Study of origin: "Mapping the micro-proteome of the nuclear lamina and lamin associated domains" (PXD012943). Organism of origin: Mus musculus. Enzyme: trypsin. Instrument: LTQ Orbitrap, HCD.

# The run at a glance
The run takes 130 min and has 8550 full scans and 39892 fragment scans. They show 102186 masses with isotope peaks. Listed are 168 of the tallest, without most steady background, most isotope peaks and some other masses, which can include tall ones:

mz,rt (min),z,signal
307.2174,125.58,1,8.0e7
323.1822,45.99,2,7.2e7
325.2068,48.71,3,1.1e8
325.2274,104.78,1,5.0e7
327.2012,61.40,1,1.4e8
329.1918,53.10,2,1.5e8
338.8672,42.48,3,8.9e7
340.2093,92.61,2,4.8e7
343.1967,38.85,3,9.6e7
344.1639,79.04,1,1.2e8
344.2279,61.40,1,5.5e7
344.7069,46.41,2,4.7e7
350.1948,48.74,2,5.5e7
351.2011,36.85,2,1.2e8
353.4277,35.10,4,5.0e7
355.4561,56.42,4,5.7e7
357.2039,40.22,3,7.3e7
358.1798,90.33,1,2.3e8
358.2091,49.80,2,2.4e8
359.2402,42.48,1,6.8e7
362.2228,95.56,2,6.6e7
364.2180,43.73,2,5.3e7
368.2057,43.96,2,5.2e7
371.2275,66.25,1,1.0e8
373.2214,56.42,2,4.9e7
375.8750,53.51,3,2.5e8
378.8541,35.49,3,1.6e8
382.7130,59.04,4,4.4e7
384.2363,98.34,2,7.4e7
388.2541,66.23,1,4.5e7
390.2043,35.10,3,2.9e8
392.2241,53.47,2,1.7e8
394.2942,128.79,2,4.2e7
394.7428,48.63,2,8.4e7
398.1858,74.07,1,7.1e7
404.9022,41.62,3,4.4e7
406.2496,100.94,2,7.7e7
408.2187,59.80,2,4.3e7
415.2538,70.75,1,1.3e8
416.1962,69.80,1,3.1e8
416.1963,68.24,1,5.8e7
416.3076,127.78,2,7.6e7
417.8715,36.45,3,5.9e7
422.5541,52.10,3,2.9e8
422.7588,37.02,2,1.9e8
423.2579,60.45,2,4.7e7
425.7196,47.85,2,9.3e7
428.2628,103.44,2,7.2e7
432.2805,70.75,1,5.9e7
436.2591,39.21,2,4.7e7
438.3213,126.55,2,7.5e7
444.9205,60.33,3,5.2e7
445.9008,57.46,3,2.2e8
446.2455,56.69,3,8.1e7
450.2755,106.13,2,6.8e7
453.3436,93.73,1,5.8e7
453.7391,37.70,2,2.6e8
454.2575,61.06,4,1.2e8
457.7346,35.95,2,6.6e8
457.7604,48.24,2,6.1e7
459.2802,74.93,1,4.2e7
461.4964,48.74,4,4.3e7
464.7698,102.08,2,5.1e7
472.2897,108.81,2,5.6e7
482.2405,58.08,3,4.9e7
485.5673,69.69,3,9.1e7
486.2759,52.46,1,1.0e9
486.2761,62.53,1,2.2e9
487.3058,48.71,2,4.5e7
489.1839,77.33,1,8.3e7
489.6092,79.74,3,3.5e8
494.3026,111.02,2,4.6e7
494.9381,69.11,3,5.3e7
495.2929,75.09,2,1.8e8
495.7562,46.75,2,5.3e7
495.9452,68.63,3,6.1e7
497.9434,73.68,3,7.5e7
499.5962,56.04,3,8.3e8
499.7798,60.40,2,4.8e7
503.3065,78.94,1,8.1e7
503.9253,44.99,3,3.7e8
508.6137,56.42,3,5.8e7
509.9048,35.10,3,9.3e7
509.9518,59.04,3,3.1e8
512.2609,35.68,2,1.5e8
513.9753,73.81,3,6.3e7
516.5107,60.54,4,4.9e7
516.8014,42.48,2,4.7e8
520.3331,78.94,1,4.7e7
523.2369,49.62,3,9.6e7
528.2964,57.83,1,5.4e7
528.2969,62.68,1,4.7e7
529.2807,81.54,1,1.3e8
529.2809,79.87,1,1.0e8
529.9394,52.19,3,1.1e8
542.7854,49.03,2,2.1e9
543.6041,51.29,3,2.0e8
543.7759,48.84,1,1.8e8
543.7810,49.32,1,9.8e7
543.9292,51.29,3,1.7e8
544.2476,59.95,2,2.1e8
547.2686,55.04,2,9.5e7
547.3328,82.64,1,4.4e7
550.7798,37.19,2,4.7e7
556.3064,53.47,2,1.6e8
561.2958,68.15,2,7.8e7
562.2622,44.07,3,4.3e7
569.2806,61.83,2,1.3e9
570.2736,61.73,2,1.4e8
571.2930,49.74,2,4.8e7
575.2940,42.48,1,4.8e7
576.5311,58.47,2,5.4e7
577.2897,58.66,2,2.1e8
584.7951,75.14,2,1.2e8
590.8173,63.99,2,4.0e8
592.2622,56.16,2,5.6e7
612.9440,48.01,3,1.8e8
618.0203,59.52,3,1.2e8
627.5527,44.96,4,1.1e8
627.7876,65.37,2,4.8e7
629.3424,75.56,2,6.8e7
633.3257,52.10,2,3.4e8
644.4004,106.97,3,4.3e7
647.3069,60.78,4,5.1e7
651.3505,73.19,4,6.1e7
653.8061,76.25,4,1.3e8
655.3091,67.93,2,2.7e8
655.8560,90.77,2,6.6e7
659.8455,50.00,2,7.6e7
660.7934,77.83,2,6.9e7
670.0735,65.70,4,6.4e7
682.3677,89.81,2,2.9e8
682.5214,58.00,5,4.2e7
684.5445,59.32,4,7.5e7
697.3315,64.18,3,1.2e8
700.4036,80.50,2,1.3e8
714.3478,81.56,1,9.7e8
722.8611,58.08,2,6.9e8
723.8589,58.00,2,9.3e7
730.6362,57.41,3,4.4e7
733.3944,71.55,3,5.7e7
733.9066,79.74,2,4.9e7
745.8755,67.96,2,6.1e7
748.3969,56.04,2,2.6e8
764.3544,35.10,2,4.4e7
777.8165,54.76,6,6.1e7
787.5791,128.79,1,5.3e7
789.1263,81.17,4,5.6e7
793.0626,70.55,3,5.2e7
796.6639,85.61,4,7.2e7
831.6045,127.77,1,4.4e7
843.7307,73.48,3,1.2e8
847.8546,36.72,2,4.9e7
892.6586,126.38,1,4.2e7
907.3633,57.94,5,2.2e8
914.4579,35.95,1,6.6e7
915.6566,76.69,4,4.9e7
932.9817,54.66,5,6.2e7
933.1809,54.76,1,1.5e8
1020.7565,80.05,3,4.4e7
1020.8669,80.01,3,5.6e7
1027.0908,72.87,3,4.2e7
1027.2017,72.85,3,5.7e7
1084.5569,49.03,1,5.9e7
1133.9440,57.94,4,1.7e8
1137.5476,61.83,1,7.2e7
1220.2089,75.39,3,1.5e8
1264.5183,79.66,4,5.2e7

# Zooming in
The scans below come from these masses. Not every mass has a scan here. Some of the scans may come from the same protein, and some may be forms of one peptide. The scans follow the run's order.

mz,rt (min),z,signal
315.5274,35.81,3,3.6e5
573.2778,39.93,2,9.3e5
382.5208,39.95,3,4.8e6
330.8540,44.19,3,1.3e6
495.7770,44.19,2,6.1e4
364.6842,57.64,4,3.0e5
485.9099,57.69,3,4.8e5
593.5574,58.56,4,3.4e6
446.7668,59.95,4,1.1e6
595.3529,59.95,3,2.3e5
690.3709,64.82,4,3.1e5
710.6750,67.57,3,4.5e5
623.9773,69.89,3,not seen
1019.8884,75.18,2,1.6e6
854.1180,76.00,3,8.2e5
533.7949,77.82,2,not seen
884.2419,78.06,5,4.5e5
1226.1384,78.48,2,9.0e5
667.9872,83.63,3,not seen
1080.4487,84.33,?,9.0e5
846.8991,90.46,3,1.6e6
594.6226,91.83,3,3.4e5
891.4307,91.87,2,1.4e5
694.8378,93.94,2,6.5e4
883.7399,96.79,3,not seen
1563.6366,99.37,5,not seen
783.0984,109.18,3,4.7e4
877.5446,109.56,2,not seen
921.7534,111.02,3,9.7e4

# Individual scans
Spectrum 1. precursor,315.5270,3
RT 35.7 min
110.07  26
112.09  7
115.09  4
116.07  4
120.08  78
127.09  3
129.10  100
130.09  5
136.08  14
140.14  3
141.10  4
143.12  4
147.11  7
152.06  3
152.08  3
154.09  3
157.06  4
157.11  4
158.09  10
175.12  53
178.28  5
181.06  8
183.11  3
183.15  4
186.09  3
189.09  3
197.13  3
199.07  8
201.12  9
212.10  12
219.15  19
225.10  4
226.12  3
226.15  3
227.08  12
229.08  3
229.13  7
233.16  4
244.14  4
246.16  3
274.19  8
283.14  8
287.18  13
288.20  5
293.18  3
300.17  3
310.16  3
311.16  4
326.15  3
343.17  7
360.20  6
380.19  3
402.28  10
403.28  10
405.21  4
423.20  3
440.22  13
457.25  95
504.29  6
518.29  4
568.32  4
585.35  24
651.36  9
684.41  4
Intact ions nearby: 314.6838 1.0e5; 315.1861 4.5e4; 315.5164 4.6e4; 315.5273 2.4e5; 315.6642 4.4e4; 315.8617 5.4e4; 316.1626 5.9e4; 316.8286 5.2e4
Putative peptide: IFVKPNAR
How sure: secure
Peak labels: 175.12 is y1 | 246.16 is y2 | 360.20 is y3 | 457.25 is y4 | 229.13 is y4^2 | 585.35 is y5 | 293.18 is y5^2 | 684.41 is y6 | 157.11 is y1-H2O | 158.09 is y1-NH3 | 343.17 is y3-NH3 | 440.22 is y4-NH3 | 568.32 is y5-NH3 | 233.16 is a2 | 186.09 is internal-NA | 212.10 is internal-PN | 226.15 is internal-KP | 283.14 is internal-PNA | 112.09 is Imm-R-NH3 | 120.08 is Imm-F

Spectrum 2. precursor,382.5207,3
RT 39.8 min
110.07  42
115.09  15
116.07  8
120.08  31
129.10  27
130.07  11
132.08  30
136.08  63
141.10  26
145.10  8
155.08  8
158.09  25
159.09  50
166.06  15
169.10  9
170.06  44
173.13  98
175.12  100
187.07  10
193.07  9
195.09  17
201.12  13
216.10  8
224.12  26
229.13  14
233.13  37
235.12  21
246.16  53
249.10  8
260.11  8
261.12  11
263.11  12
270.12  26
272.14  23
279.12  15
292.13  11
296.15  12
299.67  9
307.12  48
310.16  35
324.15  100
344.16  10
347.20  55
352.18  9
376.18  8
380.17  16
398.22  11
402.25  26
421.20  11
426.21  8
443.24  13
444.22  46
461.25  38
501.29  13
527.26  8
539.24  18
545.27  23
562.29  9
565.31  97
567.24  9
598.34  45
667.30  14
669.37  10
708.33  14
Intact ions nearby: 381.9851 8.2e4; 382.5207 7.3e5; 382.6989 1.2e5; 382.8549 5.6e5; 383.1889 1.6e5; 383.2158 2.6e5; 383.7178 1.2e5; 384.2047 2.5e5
Putative peptide: WHPYTNTAR
How sure: secure
Peak labels: 175.12 is y1 | 246.16 is y2 | 347.20 is y3 | 461.25 is y4 | 562.29 is y5 | 324.15 is b2 | 421.20 is b3 | 158.09 is y1-NH3 | 229.13 is y2-NH3 | 443.24 is y4-H2O | 444.22 is y4-NH3 | 545.27 is y5-NH3 | 708.33 is y6-NH3 | 667.30 is b5-H2O | 296.15 is a2 | 216.10 is internal-TN | 233.13 is internal-PY-CO | 235.12 is internal-HP | 261.12 is internal-PY | 110.07 is Imm-H | 136.08 is Imm-Y | 159.09 is Imm-W

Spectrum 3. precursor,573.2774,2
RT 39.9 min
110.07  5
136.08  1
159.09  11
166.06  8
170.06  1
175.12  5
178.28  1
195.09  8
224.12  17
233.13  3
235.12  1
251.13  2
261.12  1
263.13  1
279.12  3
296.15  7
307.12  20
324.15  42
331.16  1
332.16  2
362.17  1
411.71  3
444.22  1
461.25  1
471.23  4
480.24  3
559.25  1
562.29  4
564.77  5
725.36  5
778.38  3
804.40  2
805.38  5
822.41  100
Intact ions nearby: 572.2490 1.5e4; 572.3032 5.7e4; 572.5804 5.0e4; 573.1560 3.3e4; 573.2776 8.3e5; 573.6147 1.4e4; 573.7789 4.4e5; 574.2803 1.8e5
Same neutral mass as scan 2, at another charge and at about the same time. The peaks in common include that scan's b2, y1, y4 and y5.
Putative peptide: WHPYTNTAR
How sure: secure
Peak labels: 175.12 is y1 | 461.25 is y4 | 562.29 is y5 | 725.36 is y6 | 822.41 is y7 | 411.71 is y7^2 | 480.24 is y8^2 | 324.15 is b2 | 444.22 is y4-NH3 | 804.40 is y7-H2O | 805.38 is y7-NH3 | 471.23 is y8-H2O^2 | 296.15 is a2 | 564.77 is p-NH3^2 | 233.13 is internal-PY-CO | 235.12 is internal-HP | 261.12 is internal-PY | 362.17 is internal-PYT | 110.07 is Imm-H | 136.08 is Imm-Y | 159.09 is Imm-W

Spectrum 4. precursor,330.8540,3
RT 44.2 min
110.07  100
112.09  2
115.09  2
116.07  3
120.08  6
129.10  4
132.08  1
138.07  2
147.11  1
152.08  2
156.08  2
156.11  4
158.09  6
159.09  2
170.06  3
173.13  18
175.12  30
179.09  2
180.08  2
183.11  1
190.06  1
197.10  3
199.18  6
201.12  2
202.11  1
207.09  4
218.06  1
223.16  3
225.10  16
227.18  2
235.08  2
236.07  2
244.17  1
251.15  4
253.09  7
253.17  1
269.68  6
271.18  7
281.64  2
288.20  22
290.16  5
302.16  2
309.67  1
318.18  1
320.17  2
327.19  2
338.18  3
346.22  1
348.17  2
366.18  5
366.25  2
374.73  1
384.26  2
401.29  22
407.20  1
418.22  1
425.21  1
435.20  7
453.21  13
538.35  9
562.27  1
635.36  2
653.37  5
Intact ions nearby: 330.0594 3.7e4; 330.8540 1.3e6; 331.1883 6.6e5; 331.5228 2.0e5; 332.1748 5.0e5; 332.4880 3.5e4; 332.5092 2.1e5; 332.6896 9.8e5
Putative peptide: HSLDHLLR
How sure: secure
Peak labels: 175.12 is y1 | 288.20 is y2 | 401.29 is y3 | 538.35 is y4 | 269.68 is y4^2 | 653.37 is y5 | 327.19 is y5^2 | 225.10 is b2 | 338.18 is b3 | 453.21 is b4 | 158.09 is y1-NH3 | 271.18 is y2-NH3 | 384.26 is y3-NH3 | 635.36 is y5-H2O | 318.18 is y5-H2O^2 | 374.73 is y6-H2O^2 | 207.09 is b2-H2O | 320.17 is b3-H2O | 435.20 is b4-H2O | 197.10 is a2 | 425.21 is a4 | 173.13 is internal-SL-CO | 183.11 is internal-SL-H2O | 199.18 is internal-LL-CO | 201.12 is internal-SL | 223.16 is internal-HL-CO | 227.18 is internal-LL | 251.15 is internal-HL | 253.09 is internal-DH | 366.18 is internal-LDH | 110.07 is Imm-H | 112.09 is Imm-R-NH3

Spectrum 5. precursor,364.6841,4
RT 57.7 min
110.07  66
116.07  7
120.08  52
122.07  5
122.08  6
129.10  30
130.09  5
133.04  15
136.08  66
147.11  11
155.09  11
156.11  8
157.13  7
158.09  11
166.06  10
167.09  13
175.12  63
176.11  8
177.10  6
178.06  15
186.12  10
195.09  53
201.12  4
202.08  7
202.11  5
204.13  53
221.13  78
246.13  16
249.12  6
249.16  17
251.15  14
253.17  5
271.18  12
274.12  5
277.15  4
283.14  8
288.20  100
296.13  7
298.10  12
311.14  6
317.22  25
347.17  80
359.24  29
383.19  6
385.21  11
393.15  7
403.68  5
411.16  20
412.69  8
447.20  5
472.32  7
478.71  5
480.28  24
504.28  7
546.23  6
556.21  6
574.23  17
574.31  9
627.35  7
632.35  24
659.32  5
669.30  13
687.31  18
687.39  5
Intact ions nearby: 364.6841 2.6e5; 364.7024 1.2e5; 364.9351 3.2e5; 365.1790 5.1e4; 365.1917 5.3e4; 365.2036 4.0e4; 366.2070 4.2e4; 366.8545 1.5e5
Putative peptide: GHTDYIHC[Carbamidomethyl]LALR
How sure: secure
Peak labels: 175.12 is y1 | 288.20 is y2 | 359.24 is y3 | 472.32 is y4 | 632.35 is y5 | 385.21 is y6^2 | 195.09 is b2 | 296.13 is b3 | 411.16 is b4 | 574.23 is b5 | 687.31 is b6 | 412.69 is b7^2 | 158.09 is y1-NH3 | 271.18 is y2-NH3 | 393.15 is b4-H2O | 556.21 is b5-H2O | 669.30 is b6-H2O | 403.68 is b7-H2O^2 | 167.09 is a2 | 546.23 is a5 | 659.32 is a6 | 246.13 is internal-C[Carbamidomethyl]L-CO | 249.16 is internal-YI-CO | 251.15 is internal-IH | 274.12 is internal-C[Carbamidomethyl]L | 277.15 is internal-YI | 298.10 is internal-HC[Carbamidomethyl] | 110.07 is Imm-H | 133.04 is Imm-C(cam) | 136.08 is Imm-Y

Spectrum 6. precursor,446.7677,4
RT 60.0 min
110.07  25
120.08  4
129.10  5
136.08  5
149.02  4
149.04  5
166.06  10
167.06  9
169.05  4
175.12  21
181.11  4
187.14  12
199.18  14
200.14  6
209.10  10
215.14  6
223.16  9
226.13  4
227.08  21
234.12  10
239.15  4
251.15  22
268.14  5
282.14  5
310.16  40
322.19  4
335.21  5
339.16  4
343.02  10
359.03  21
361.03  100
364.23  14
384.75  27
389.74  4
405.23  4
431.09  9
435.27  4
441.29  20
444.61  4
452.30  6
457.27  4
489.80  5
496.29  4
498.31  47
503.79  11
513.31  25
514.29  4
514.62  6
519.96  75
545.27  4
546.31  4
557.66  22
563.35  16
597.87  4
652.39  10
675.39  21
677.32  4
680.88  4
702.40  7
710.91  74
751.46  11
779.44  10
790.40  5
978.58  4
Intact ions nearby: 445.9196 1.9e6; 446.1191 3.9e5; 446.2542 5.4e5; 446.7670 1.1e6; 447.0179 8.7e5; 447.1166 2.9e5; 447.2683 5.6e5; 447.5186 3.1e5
Putative peptide: LLHAK[Biotin]NIVRPQLR
How sure: probable
Peak labels: 175.12 is y1 | 513.31 is y4 | 335.21 is y5^2 | 384.75 is y6^2 | 441.29 is y7^2 | 498.31 is y8^2 | 675.39 is y9^2 | 710.91 is y10^2 | 779.44 is y11^2 | 519.96 is y11^3 | 557.66 is y12^3 | 364.23 is b3 | 435.27 is b4 | 496.29 is y4-NH3 | 652.39 is y5-NH3 | 751.46 is y6-NH3 | 978.58 is y8-NH3 | 489.80 is y8-NH3^2 | 702.40 is y10-NH3^2 | 199.18 is a2 | 181.11 is internal-HA-CO | 209.10 is internal-HA | 223.16 is internal-LH-CO | 251.15 is internal-LH | 322.19 is internal-LHA | 677.32 is internal-HAK[Biotin]N | 110.07 is Imm-H

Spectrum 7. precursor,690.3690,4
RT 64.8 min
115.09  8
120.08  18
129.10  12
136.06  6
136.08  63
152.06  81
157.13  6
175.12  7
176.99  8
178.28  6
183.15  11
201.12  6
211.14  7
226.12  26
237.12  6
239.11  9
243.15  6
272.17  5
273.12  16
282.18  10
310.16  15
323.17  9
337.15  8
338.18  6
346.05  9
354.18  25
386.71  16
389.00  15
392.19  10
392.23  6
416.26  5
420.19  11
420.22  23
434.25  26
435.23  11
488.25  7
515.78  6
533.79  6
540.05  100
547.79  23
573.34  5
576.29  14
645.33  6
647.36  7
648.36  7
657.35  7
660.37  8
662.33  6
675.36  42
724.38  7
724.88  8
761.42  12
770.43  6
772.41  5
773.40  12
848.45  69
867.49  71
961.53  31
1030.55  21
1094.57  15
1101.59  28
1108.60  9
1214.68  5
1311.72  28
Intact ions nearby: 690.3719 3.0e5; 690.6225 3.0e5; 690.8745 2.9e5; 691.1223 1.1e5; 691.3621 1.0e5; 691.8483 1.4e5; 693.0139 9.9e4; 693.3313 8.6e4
Putative peptide: THSLHVPPPQPQQPLAYPK[Biotin]LQR
How sure: probable
Peak labels: 175.12 is y1 | 416.26 is y3 | 770.43 is y4 | 867.49 is y5 | 434.25 is y5^2 | 1030.55 is y6 | 515.78 is y6^2 | 1101.59 is y7 | 1214.68 is y8 | 1311.72 is y9 | 239.11 is b2 | 576.29 is b5 | 675.36 is b6 | 338.18 is b6^2 | 772.41 is b7 | 386.71 is b7^2 | 435.23 is b8^2 | 1094.57 is b10 | 547.79 is b10^2 | 724.38 is b13^2 | 657.35 is b6-H2O | 647.36 is a6 | 282.18 is internal-PLA | 323.17 is internal-PPQ | 354.18 is internal-QPQ | 420.22 is internal-PPPQ | 645.33 is internal-PPPQPQ | 136.08 is Imm-Y | 724.88 is b13^2 isotope

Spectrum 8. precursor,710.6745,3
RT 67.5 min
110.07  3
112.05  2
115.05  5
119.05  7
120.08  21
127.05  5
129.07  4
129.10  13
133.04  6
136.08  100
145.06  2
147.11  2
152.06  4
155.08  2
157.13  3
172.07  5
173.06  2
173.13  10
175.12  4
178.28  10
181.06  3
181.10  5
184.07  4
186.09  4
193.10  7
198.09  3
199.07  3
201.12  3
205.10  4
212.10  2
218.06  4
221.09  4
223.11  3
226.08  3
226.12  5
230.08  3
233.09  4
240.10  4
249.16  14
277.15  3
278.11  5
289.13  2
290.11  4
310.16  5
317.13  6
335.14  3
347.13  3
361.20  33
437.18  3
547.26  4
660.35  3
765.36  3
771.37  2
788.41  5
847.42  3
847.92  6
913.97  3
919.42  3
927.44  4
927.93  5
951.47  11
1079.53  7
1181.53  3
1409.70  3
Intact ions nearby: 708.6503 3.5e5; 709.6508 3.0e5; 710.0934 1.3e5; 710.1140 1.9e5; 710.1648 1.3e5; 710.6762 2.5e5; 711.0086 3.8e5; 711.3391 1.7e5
Putative peptide: LYC[Carbamidomethyl]GVESNKQYQLADWR
How sure: secure
Peak labels: 175.12 is y1 | 361.20 is y2 | 547.26 is y4 | 660.35 is y5 | 788.41 is y6 | 951.47 is y7 | 1079.53 is y8 | 847.42 is y14^2 | 927.44 is y15^2 | 277.15 is b2 | 437.18 is b3 | 771.37 is y6-NH3 | 249.16 is a2 | 218.06 is internal-C[Carbamidomethyl]G | 317.13 is internal-C[Carbamidomethyl]GV | 133.04 is Imm-C(cam) | 136.08 is Imm-Y | 847.92 is y14^2 isotope

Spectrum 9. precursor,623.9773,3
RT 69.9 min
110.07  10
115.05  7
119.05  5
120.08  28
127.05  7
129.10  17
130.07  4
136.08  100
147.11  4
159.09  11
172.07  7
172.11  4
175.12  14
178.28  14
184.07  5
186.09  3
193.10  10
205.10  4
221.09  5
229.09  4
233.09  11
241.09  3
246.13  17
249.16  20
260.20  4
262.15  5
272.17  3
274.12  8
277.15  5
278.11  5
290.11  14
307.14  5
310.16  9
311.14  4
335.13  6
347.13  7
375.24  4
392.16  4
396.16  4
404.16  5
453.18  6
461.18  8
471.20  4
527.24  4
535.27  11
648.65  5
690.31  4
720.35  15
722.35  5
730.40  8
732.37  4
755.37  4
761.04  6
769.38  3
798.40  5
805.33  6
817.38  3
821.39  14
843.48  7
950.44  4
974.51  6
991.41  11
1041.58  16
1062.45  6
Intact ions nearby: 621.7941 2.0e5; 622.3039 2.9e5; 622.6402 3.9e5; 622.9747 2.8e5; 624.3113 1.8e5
Putative peptide: YLKLWDTETGQC[Carbamidomethyl]ISR
How sure: secure
Peak labels: 175.12 is y1 | 262.15 is y2 | 375.24 is y3 | 535.27 is y4 | 720.35 is y6 | 821.39 is y7 | 950.44 is y8 | 277.15 is b2 | 249.16 is a2 | 136.08 is Imm-Y | 159.09 is Imm-W

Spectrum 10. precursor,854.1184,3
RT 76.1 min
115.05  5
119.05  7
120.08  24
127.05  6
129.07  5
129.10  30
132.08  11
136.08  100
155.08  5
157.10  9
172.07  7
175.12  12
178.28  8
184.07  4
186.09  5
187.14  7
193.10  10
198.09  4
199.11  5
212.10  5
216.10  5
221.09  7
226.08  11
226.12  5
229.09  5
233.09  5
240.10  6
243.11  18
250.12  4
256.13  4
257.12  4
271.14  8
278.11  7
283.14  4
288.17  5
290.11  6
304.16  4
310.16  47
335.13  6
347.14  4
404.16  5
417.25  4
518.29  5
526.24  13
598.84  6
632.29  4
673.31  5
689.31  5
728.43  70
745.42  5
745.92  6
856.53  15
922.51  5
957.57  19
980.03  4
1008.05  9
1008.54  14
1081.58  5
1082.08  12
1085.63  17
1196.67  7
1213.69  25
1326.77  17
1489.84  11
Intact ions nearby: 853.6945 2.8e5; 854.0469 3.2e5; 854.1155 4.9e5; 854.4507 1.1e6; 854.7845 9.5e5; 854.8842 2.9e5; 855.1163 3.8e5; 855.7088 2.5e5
Putative peptide: GVNQFGNK[Biotin]YIQQTKPLTLER
How sure: probable
Peak labels: 175.12 is y1 | 304.16 is y2 | 417.25 is y3 | 518.29 is y4 | 728.43 is y6 | 856.53 is y7 | 957.57 is y8 | 1085.63 is y9 | 1213.69 is y10 | 1326.77 is y11 | 1489.84 is y12 | 745.42 is y12^2 | 922.51 is y13^2 | 1008.05 is y15^2 | 1081.58 is y16^2 | 157.10 is b2 | 271.14 is b3 | 1196.67 is y10-NH3 | 598.84 is y10-NH3^2 | 129.10 is a2 | 172.07 is internal-GN | 243.11 is internal-NQ | 257.12 is internal-QQ | 526.24 is internal-GNK[Biotin] | 632.29 is internal-NK[Biotin]Y | 673.31 is internal-FGNK[Biotin] | 689.31 is internal-GNK[Biotin]Y | 120.08 is Imm-F | 136.08 is Imm-Y | 745.92 is y12^2 isotope | 1008.54 is y15^2 isotope | 1082.08 is y16^2 isotope

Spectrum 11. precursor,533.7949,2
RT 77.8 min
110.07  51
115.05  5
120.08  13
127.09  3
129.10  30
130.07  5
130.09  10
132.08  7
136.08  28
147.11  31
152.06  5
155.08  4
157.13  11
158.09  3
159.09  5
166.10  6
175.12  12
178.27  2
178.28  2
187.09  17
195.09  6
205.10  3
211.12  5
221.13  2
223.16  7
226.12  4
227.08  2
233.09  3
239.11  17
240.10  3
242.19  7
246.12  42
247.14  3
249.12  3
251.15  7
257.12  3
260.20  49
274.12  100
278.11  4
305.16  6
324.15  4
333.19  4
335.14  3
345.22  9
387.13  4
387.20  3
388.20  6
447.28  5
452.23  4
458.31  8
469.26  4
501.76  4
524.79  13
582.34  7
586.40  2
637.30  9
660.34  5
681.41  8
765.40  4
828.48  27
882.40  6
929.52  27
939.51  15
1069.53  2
Putative peptide: HTFVIFFR
How sure: secure
Peak labels: 175.12 is y1 | 469.26 is y3 | 582.34 is y4 | 681.41 is y5 | 828.48 is y6 | 929.52 is y7 | 239.11 is b2 | 158.09 is y1-NH3 | 305.16 is y2-NH3 | 452.23 is y3-NH3 | 211.12 is a2 | 524.79 is p-H2O^2 | 110.07 is Imm-H | 120.08 is Imm-F

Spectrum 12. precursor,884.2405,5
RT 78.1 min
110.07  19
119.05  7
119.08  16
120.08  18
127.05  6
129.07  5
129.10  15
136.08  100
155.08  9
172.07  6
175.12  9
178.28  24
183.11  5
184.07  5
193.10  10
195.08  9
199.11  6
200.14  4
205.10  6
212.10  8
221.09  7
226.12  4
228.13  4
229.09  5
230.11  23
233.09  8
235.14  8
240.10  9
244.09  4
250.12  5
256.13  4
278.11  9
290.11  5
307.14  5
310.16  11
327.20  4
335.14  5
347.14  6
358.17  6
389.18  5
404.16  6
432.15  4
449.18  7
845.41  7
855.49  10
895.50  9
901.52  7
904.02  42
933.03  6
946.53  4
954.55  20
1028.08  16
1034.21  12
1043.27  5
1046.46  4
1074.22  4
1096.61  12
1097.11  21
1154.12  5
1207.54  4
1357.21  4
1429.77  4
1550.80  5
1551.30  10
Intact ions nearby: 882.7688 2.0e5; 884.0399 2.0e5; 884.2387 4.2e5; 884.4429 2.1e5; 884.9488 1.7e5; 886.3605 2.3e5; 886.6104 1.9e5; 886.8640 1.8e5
Putative peptide: TQQVEQDMFAHPYQYELDHFTPPQSVLQRPKPQLYR with an M+2 precursor
How sure: probable
Peak labels: 175.12 is y1 | 901.52 is y7 | 855.49 is y14^2 | 904.02 is y15^2 | 954.55 is y16^2 | 1028.08 is y17^2 | 1096.61 is y18^2 | 1154.12 is y19^2 | 1550.80 is y25^2 | 1034.21 is y25^3 | 230.11 is b2 | 358.17 is b3 | 895.50 is y15-NH3^2 | 212.10 is b2-H2O | 1046.46 is b17-NH3^2 | 199.11 is internal-TP | 200.14 is internal-QV-CO | 226.12 is internal-PQ | 228.13 is internal-QV | 244.09 is internal-QD | 389.18 is internal-PYQ | 110.07 is Imm-H | 120.08 is Imm-F | 136.08 is Imm-Y | 1097.11 is y18^2 isotope | 1551.30 is y25^2 isotope

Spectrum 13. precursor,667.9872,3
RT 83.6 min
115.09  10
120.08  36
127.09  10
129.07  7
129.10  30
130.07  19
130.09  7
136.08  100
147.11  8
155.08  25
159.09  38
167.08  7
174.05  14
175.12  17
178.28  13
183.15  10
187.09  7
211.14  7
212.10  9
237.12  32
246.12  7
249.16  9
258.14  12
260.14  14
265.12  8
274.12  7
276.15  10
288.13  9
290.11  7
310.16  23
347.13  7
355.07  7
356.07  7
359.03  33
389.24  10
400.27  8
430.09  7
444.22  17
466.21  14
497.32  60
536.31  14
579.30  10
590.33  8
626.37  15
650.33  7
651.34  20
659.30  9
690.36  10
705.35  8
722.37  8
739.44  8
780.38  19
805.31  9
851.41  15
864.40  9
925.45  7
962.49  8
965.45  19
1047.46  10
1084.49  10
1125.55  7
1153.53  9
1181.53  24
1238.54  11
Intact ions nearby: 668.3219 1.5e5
Putative peptide: TYKIESWENAEDFLEK
How sure: secure
Peak labels: 147.11 is y1 | 276.15 is y2 | 389.24 is y3 | 536.31 is y4 | 651.34 is y5 | 780.38 is y6 | 851.41 is y7 | 965.45 is y8 | 265.12 is b2 | 722.37 is b6 | 129.10 is y1-H2O | 130.09 is y1-NH3 | 258.14 is y2-H2O | 705.35 is b6-NH3 | 237.12 is a2 | 120.08 is Imm-F | 136.08 is Imm-Y | 159.09 is Imm-W

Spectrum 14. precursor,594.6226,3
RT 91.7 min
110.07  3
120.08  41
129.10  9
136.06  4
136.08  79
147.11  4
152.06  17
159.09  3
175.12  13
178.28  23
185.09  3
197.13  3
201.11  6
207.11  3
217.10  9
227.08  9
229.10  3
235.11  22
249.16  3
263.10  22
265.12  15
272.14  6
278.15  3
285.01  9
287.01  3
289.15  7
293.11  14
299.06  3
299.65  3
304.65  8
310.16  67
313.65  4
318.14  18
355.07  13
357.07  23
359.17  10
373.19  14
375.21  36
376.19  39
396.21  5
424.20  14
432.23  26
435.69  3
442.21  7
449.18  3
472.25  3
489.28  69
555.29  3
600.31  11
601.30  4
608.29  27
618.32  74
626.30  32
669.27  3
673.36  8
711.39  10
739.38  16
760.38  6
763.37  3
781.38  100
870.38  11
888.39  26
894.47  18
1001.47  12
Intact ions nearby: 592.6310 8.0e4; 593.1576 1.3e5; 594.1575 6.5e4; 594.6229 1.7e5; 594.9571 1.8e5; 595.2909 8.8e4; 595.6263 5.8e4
Putative peptide: FDPSSK[Biotin]IYEISNR
How sure: probable
Peak labels: 175.12 is y1 | 376.19 is y3 | 489.28 is y4 | 618.32 is y5 | 781.38 is y6 | 894.47 is y7 | 760.38 is y11^2 | 263.10 is b2 | 888.39 is b6 | 1001.47 is b7 | 272.14 is y2-NH3 | 359.17 is y3-NH3 | 472.25 is y4-NH3 | 600.31 is y5-H2O | 763.37 is y6-H2O | 870.38 is b6-H2O | 435.69 is b6-H2O^2 | 235.11 is a2 | 185.09 is internal-PS | 265.12 is internal-YE-CO | 293.11 is internal-YE | 424.20 is internal-SK[Biotin]-H2O | 442.21 is internal-SK[Biotin] | 555.29 is internal-SK[Biotin]I | 626.30 is internal-PSSK[Biotin] | 739.38 is internal-PSSK[Biotin]I | 120.08 is Imm-F | 136.08 is Imm-Y

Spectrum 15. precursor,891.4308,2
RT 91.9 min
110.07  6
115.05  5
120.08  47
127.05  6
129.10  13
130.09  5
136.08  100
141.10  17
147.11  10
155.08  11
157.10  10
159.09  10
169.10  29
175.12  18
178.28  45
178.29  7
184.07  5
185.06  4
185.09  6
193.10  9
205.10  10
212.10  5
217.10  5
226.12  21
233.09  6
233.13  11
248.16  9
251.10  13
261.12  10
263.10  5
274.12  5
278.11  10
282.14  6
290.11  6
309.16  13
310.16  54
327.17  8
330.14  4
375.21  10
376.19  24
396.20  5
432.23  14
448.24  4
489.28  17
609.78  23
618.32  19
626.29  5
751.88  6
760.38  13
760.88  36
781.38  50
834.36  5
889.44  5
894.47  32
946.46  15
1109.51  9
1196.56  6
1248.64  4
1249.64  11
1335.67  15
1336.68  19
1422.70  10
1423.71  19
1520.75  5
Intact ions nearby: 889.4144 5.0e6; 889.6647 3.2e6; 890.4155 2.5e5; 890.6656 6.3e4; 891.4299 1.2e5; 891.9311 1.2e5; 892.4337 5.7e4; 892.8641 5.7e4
The same neutral mass as scan 14, in a different charge state and at about the same time. Recurring here: scan 14's b2, y1, y3, y4, y5, y6, y7 and y11^2.
Putative peptide: FDPSSK[Biotin]IYEISNR
How sure: probable
Peak labels: 175.12 is y1 | 376.19 is y3 | 489.28 is y4 | 618.32 is y5 | 781.38 is y6 | 894.47 is y7 | 1248.64 is y8 | 1335.67 is y9 | 1422.70 is y10 | 760.38 is y11^2 | 263.10 is b2 | 626.29 is internal-PSSK[Biotin] | 120.08 is Imm-F | 136.08 is Imm-Y | 1336.68 is y9 isotope

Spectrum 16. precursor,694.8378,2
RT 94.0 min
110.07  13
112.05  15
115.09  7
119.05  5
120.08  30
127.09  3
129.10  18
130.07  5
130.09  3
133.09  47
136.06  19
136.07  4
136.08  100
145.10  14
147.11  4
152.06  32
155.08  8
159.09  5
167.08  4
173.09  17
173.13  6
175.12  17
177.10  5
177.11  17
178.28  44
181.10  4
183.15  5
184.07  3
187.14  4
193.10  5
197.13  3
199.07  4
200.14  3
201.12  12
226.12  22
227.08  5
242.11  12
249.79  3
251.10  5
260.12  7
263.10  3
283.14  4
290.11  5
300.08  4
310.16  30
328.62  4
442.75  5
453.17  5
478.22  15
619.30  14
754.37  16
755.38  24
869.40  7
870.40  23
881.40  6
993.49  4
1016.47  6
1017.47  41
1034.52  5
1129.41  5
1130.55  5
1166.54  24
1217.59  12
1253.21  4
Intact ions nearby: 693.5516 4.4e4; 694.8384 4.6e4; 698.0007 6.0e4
Putative peptide: TASLFDYLSSER
How sure: secure
Peak labels: 175.12 is y1 | 478.22 is y4 | 754.37 is y6 | 869.40 is y7 | 1016.47 is y8 | 173.09 is b2 | 260.12 is b3 | 155.08 is b2-H2O | 242.11 is b3-H2O | 145.10 is a2 | 120.08 is Imm-F | 136.08 is Imm-Y

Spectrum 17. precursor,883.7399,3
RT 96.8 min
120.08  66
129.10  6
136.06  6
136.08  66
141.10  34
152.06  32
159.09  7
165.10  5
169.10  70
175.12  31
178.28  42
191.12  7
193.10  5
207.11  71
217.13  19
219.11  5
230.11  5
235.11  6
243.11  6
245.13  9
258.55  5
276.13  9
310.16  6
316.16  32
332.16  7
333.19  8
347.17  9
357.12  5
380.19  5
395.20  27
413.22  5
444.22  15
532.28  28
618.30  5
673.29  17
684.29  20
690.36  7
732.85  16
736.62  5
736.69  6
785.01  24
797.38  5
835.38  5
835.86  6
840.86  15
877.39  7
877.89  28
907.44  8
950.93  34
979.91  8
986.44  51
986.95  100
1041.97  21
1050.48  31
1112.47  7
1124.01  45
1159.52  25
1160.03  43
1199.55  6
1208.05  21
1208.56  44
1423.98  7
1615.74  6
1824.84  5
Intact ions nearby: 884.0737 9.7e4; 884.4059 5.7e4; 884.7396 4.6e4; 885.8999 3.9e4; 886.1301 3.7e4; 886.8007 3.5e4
Putative peptide: SFPAFQAFC[Carbamidomethyl]ETQGDRLLQC[Carbamidomethyl]MSR
How sure: secure
Peak labels: 175.12 is y1 | 907.44 is y7 | 532.28 is y8^2 | 618.30 is y10^2 | 732.85 is y12^2 | 797.38 is y13^2 | 877.39 is y14^2 | 950.93 is y15^2 | 986.44 is y16^2 | 1050.48 is y17^2 | 1124.01 is y18^2 | 1159.52 is y19^2 | 1208.05 is y20^2 | 235.11 is b2 | 332.16 is b3 | 245.13 is y2-NH3 | 1041.97 is y17-NH3^2 | 1199.55 is y20-NH3^2 | 207.11 is a2 | 316.16 is internal-FPA | 347.17 is internal-AFQ | 444.22 is internal-PAFQ | 120.08 is Imm-F | 986.95 is y16^2 isotope | 1160.03 is y19^2 isotope | 1208.56 is y20^2 isotope

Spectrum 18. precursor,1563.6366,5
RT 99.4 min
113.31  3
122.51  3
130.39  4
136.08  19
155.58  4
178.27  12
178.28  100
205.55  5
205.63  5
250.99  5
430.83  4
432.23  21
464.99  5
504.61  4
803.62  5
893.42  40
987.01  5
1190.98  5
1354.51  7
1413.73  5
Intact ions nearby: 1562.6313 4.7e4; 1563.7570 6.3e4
Putative peptide: no reliable match

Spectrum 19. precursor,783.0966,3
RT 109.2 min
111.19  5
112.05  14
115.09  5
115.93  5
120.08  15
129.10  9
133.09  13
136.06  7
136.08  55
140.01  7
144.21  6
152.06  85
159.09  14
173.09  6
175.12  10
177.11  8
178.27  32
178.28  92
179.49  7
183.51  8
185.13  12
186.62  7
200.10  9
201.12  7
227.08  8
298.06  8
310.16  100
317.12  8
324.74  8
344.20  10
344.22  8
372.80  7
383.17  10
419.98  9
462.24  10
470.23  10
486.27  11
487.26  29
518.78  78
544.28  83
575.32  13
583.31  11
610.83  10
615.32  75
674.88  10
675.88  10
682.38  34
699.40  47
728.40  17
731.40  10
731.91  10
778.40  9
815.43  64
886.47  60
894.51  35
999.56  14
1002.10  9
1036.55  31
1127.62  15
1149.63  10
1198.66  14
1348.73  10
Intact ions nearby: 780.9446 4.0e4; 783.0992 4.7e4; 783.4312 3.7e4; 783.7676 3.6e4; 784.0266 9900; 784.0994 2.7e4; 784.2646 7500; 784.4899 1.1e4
Putative peptide: LPSGEVVK[Biotin]IAQLASIAGPQSR
How sure: probable
Peak labels: 175.12 is y1 | 487.26 is y4 | 544.28 is y5 | 615.32 is y6 | 728.40 is y7 | 815.43 is y8 | 886.47 is y9 | 999.56 is y10 | 1127.62 is y11 | 1198.66 is y12 | 583.31 is b6 | 682.38 is b7 | 1036.55 is b8 | 518.78 is b8^2 | 1149.63 is b9 | 575.32 is b9^2 | 610.83 is b10^2 | 1348.73 is b11 | 674.88 is b11^2 | 731.40 is b12^2 | 470.23 is y4-NH3 | 185.13 is internal-IA | 200.10 is internal-AQ | 201.12 is internal-SI | 731.91 is b12^2 isotope

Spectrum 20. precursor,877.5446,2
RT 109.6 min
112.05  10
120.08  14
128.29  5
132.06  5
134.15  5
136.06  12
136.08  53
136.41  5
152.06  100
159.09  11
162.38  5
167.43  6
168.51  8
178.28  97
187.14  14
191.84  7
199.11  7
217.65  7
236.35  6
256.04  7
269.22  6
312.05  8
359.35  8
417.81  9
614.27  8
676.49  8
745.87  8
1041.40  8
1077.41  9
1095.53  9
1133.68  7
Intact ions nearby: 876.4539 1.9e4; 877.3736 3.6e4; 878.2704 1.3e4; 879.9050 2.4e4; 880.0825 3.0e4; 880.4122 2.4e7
Putative peptide: unassigned

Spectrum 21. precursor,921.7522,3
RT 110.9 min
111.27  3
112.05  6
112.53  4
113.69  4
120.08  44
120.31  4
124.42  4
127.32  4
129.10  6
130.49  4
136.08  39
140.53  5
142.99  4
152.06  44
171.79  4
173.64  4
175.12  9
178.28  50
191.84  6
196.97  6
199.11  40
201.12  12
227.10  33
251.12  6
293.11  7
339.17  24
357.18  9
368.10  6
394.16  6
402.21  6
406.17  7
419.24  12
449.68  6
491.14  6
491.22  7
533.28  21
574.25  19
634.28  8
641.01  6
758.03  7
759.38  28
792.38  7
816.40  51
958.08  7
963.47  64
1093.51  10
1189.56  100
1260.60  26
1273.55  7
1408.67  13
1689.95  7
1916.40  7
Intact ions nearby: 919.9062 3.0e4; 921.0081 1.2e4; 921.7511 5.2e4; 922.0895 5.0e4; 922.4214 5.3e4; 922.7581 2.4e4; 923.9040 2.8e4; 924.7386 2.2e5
Putative peptide: EVQYNPTYETMFAPEFGPENPFR
How sure: probable
Peak labels: 175.12 is y1 | 419.24 is y3 | 533.28 is y4 | 759.38 is y6 | 816.40 is y7 | 963.47 is y8 | 1189.56 is y10 | 1260.60 is y11 | 357.18 is b3 | 634.28 is b5 | 402.21 is y3-NH3 | 339.17 is b3-H2O | 201.12 is a2 | 199.11 is internal-PT | 227.10 is internal-PE | 293.11 is internal-YE | 394.16 is internal-TYE | 406.17 is internal-QYN | 491.22 is internal-PTYE | 120.08 is Imm-F | 136.08 is Imm-Y

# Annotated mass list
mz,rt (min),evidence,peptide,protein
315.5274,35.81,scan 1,IFVKPNAR,Exosc10
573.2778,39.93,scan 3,WHPYTNTAR,Imp4
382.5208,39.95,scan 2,WHPYTNTAR,Imp4
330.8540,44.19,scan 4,HSLDHLLR,Exosc10
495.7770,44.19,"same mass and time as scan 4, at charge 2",HSLDHLLR,Exosc10
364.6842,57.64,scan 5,GHTDYIHC[Carbamidomethyl]LALR,Thoc6
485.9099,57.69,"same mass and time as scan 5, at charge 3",GHTDYIHC[Carbamidomethyl]LALR,Thoc6
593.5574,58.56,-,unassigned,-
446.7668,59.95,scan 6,LLHAK[Biotin]NIVRPQLR,Exosc10
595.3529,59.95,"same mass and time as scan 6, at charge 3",LLHAK[Biotin]NIVRPQLR,Exosc10
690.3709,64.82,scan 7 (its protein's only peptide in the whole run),THSLHVPPPQPQQPLAYPK[Biotin]LQR,Rai1 (rests on one peptide)
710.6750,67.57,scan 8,LYC[Carbamidomethyl]GVESNKQYQLADWR,Exosc10
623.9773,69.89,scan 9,YLKLWDTETGQC[Carbamidomethyl]ISR,Cdc40
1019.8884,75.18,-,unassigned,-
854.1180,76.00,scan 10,GVNQFGNK[Biotin]YIQQTKPLTLER,Nudt21
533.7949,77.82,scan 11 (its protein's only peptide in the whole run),HTFVIFFR,Fancd2 (rests on one peptide)
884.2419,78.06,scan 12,TQQVEQDMFAHPYQYELDHFTPPQSVLQRPKPQLYR with an M+2 precursor,Exosc10
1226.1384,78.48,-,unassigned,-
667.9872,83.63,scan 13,TYKIESWENAEDFLEK,Gnl2
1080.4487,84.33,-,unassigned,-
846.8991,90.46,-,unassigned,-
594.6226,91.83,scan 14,FDPSSK[Biotin]IYEISNR,Exosc10
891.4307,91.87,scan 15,FDPSSK[Biotin]IYEISNR,Exosc10
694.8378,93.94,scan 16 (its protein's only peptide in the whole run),TASLFDYLSSER,Cenpi (rests on one peptide)
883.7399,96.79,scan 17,SFPAFQAFC[Carbamidomethyl]ETQGDRLLQC[Carbamidomethyl]MSR,Exosc10
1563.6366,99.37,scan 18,unassigned,-
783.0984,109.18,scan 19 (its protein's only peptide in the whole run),LPSGEVVK[Biotin]IAQLASIAGPQSR,Ep400 (rests on one peptide)
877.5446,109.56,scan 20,unassigned,-
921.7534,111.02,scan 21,EVQYNPTYETMFAPEFGPENPFR,Cdc40

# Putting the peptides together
- Scans 1, 4, 6, 8, 12, 14, 15 and 17: 7 peptides of Exosome complex component 10 (Exosc10, P56960). These scans cover residues 65-86, 174-186, 202-209, 246-281, 401-425 and 711-723 of its 887 residues.
- Scans 9 and 21: 2 peptides of Pre-mRNA-processing factor 17 (Cdc40, Q9DC48). These scans cover residues 78-100 and 355-369 of its 579 residues.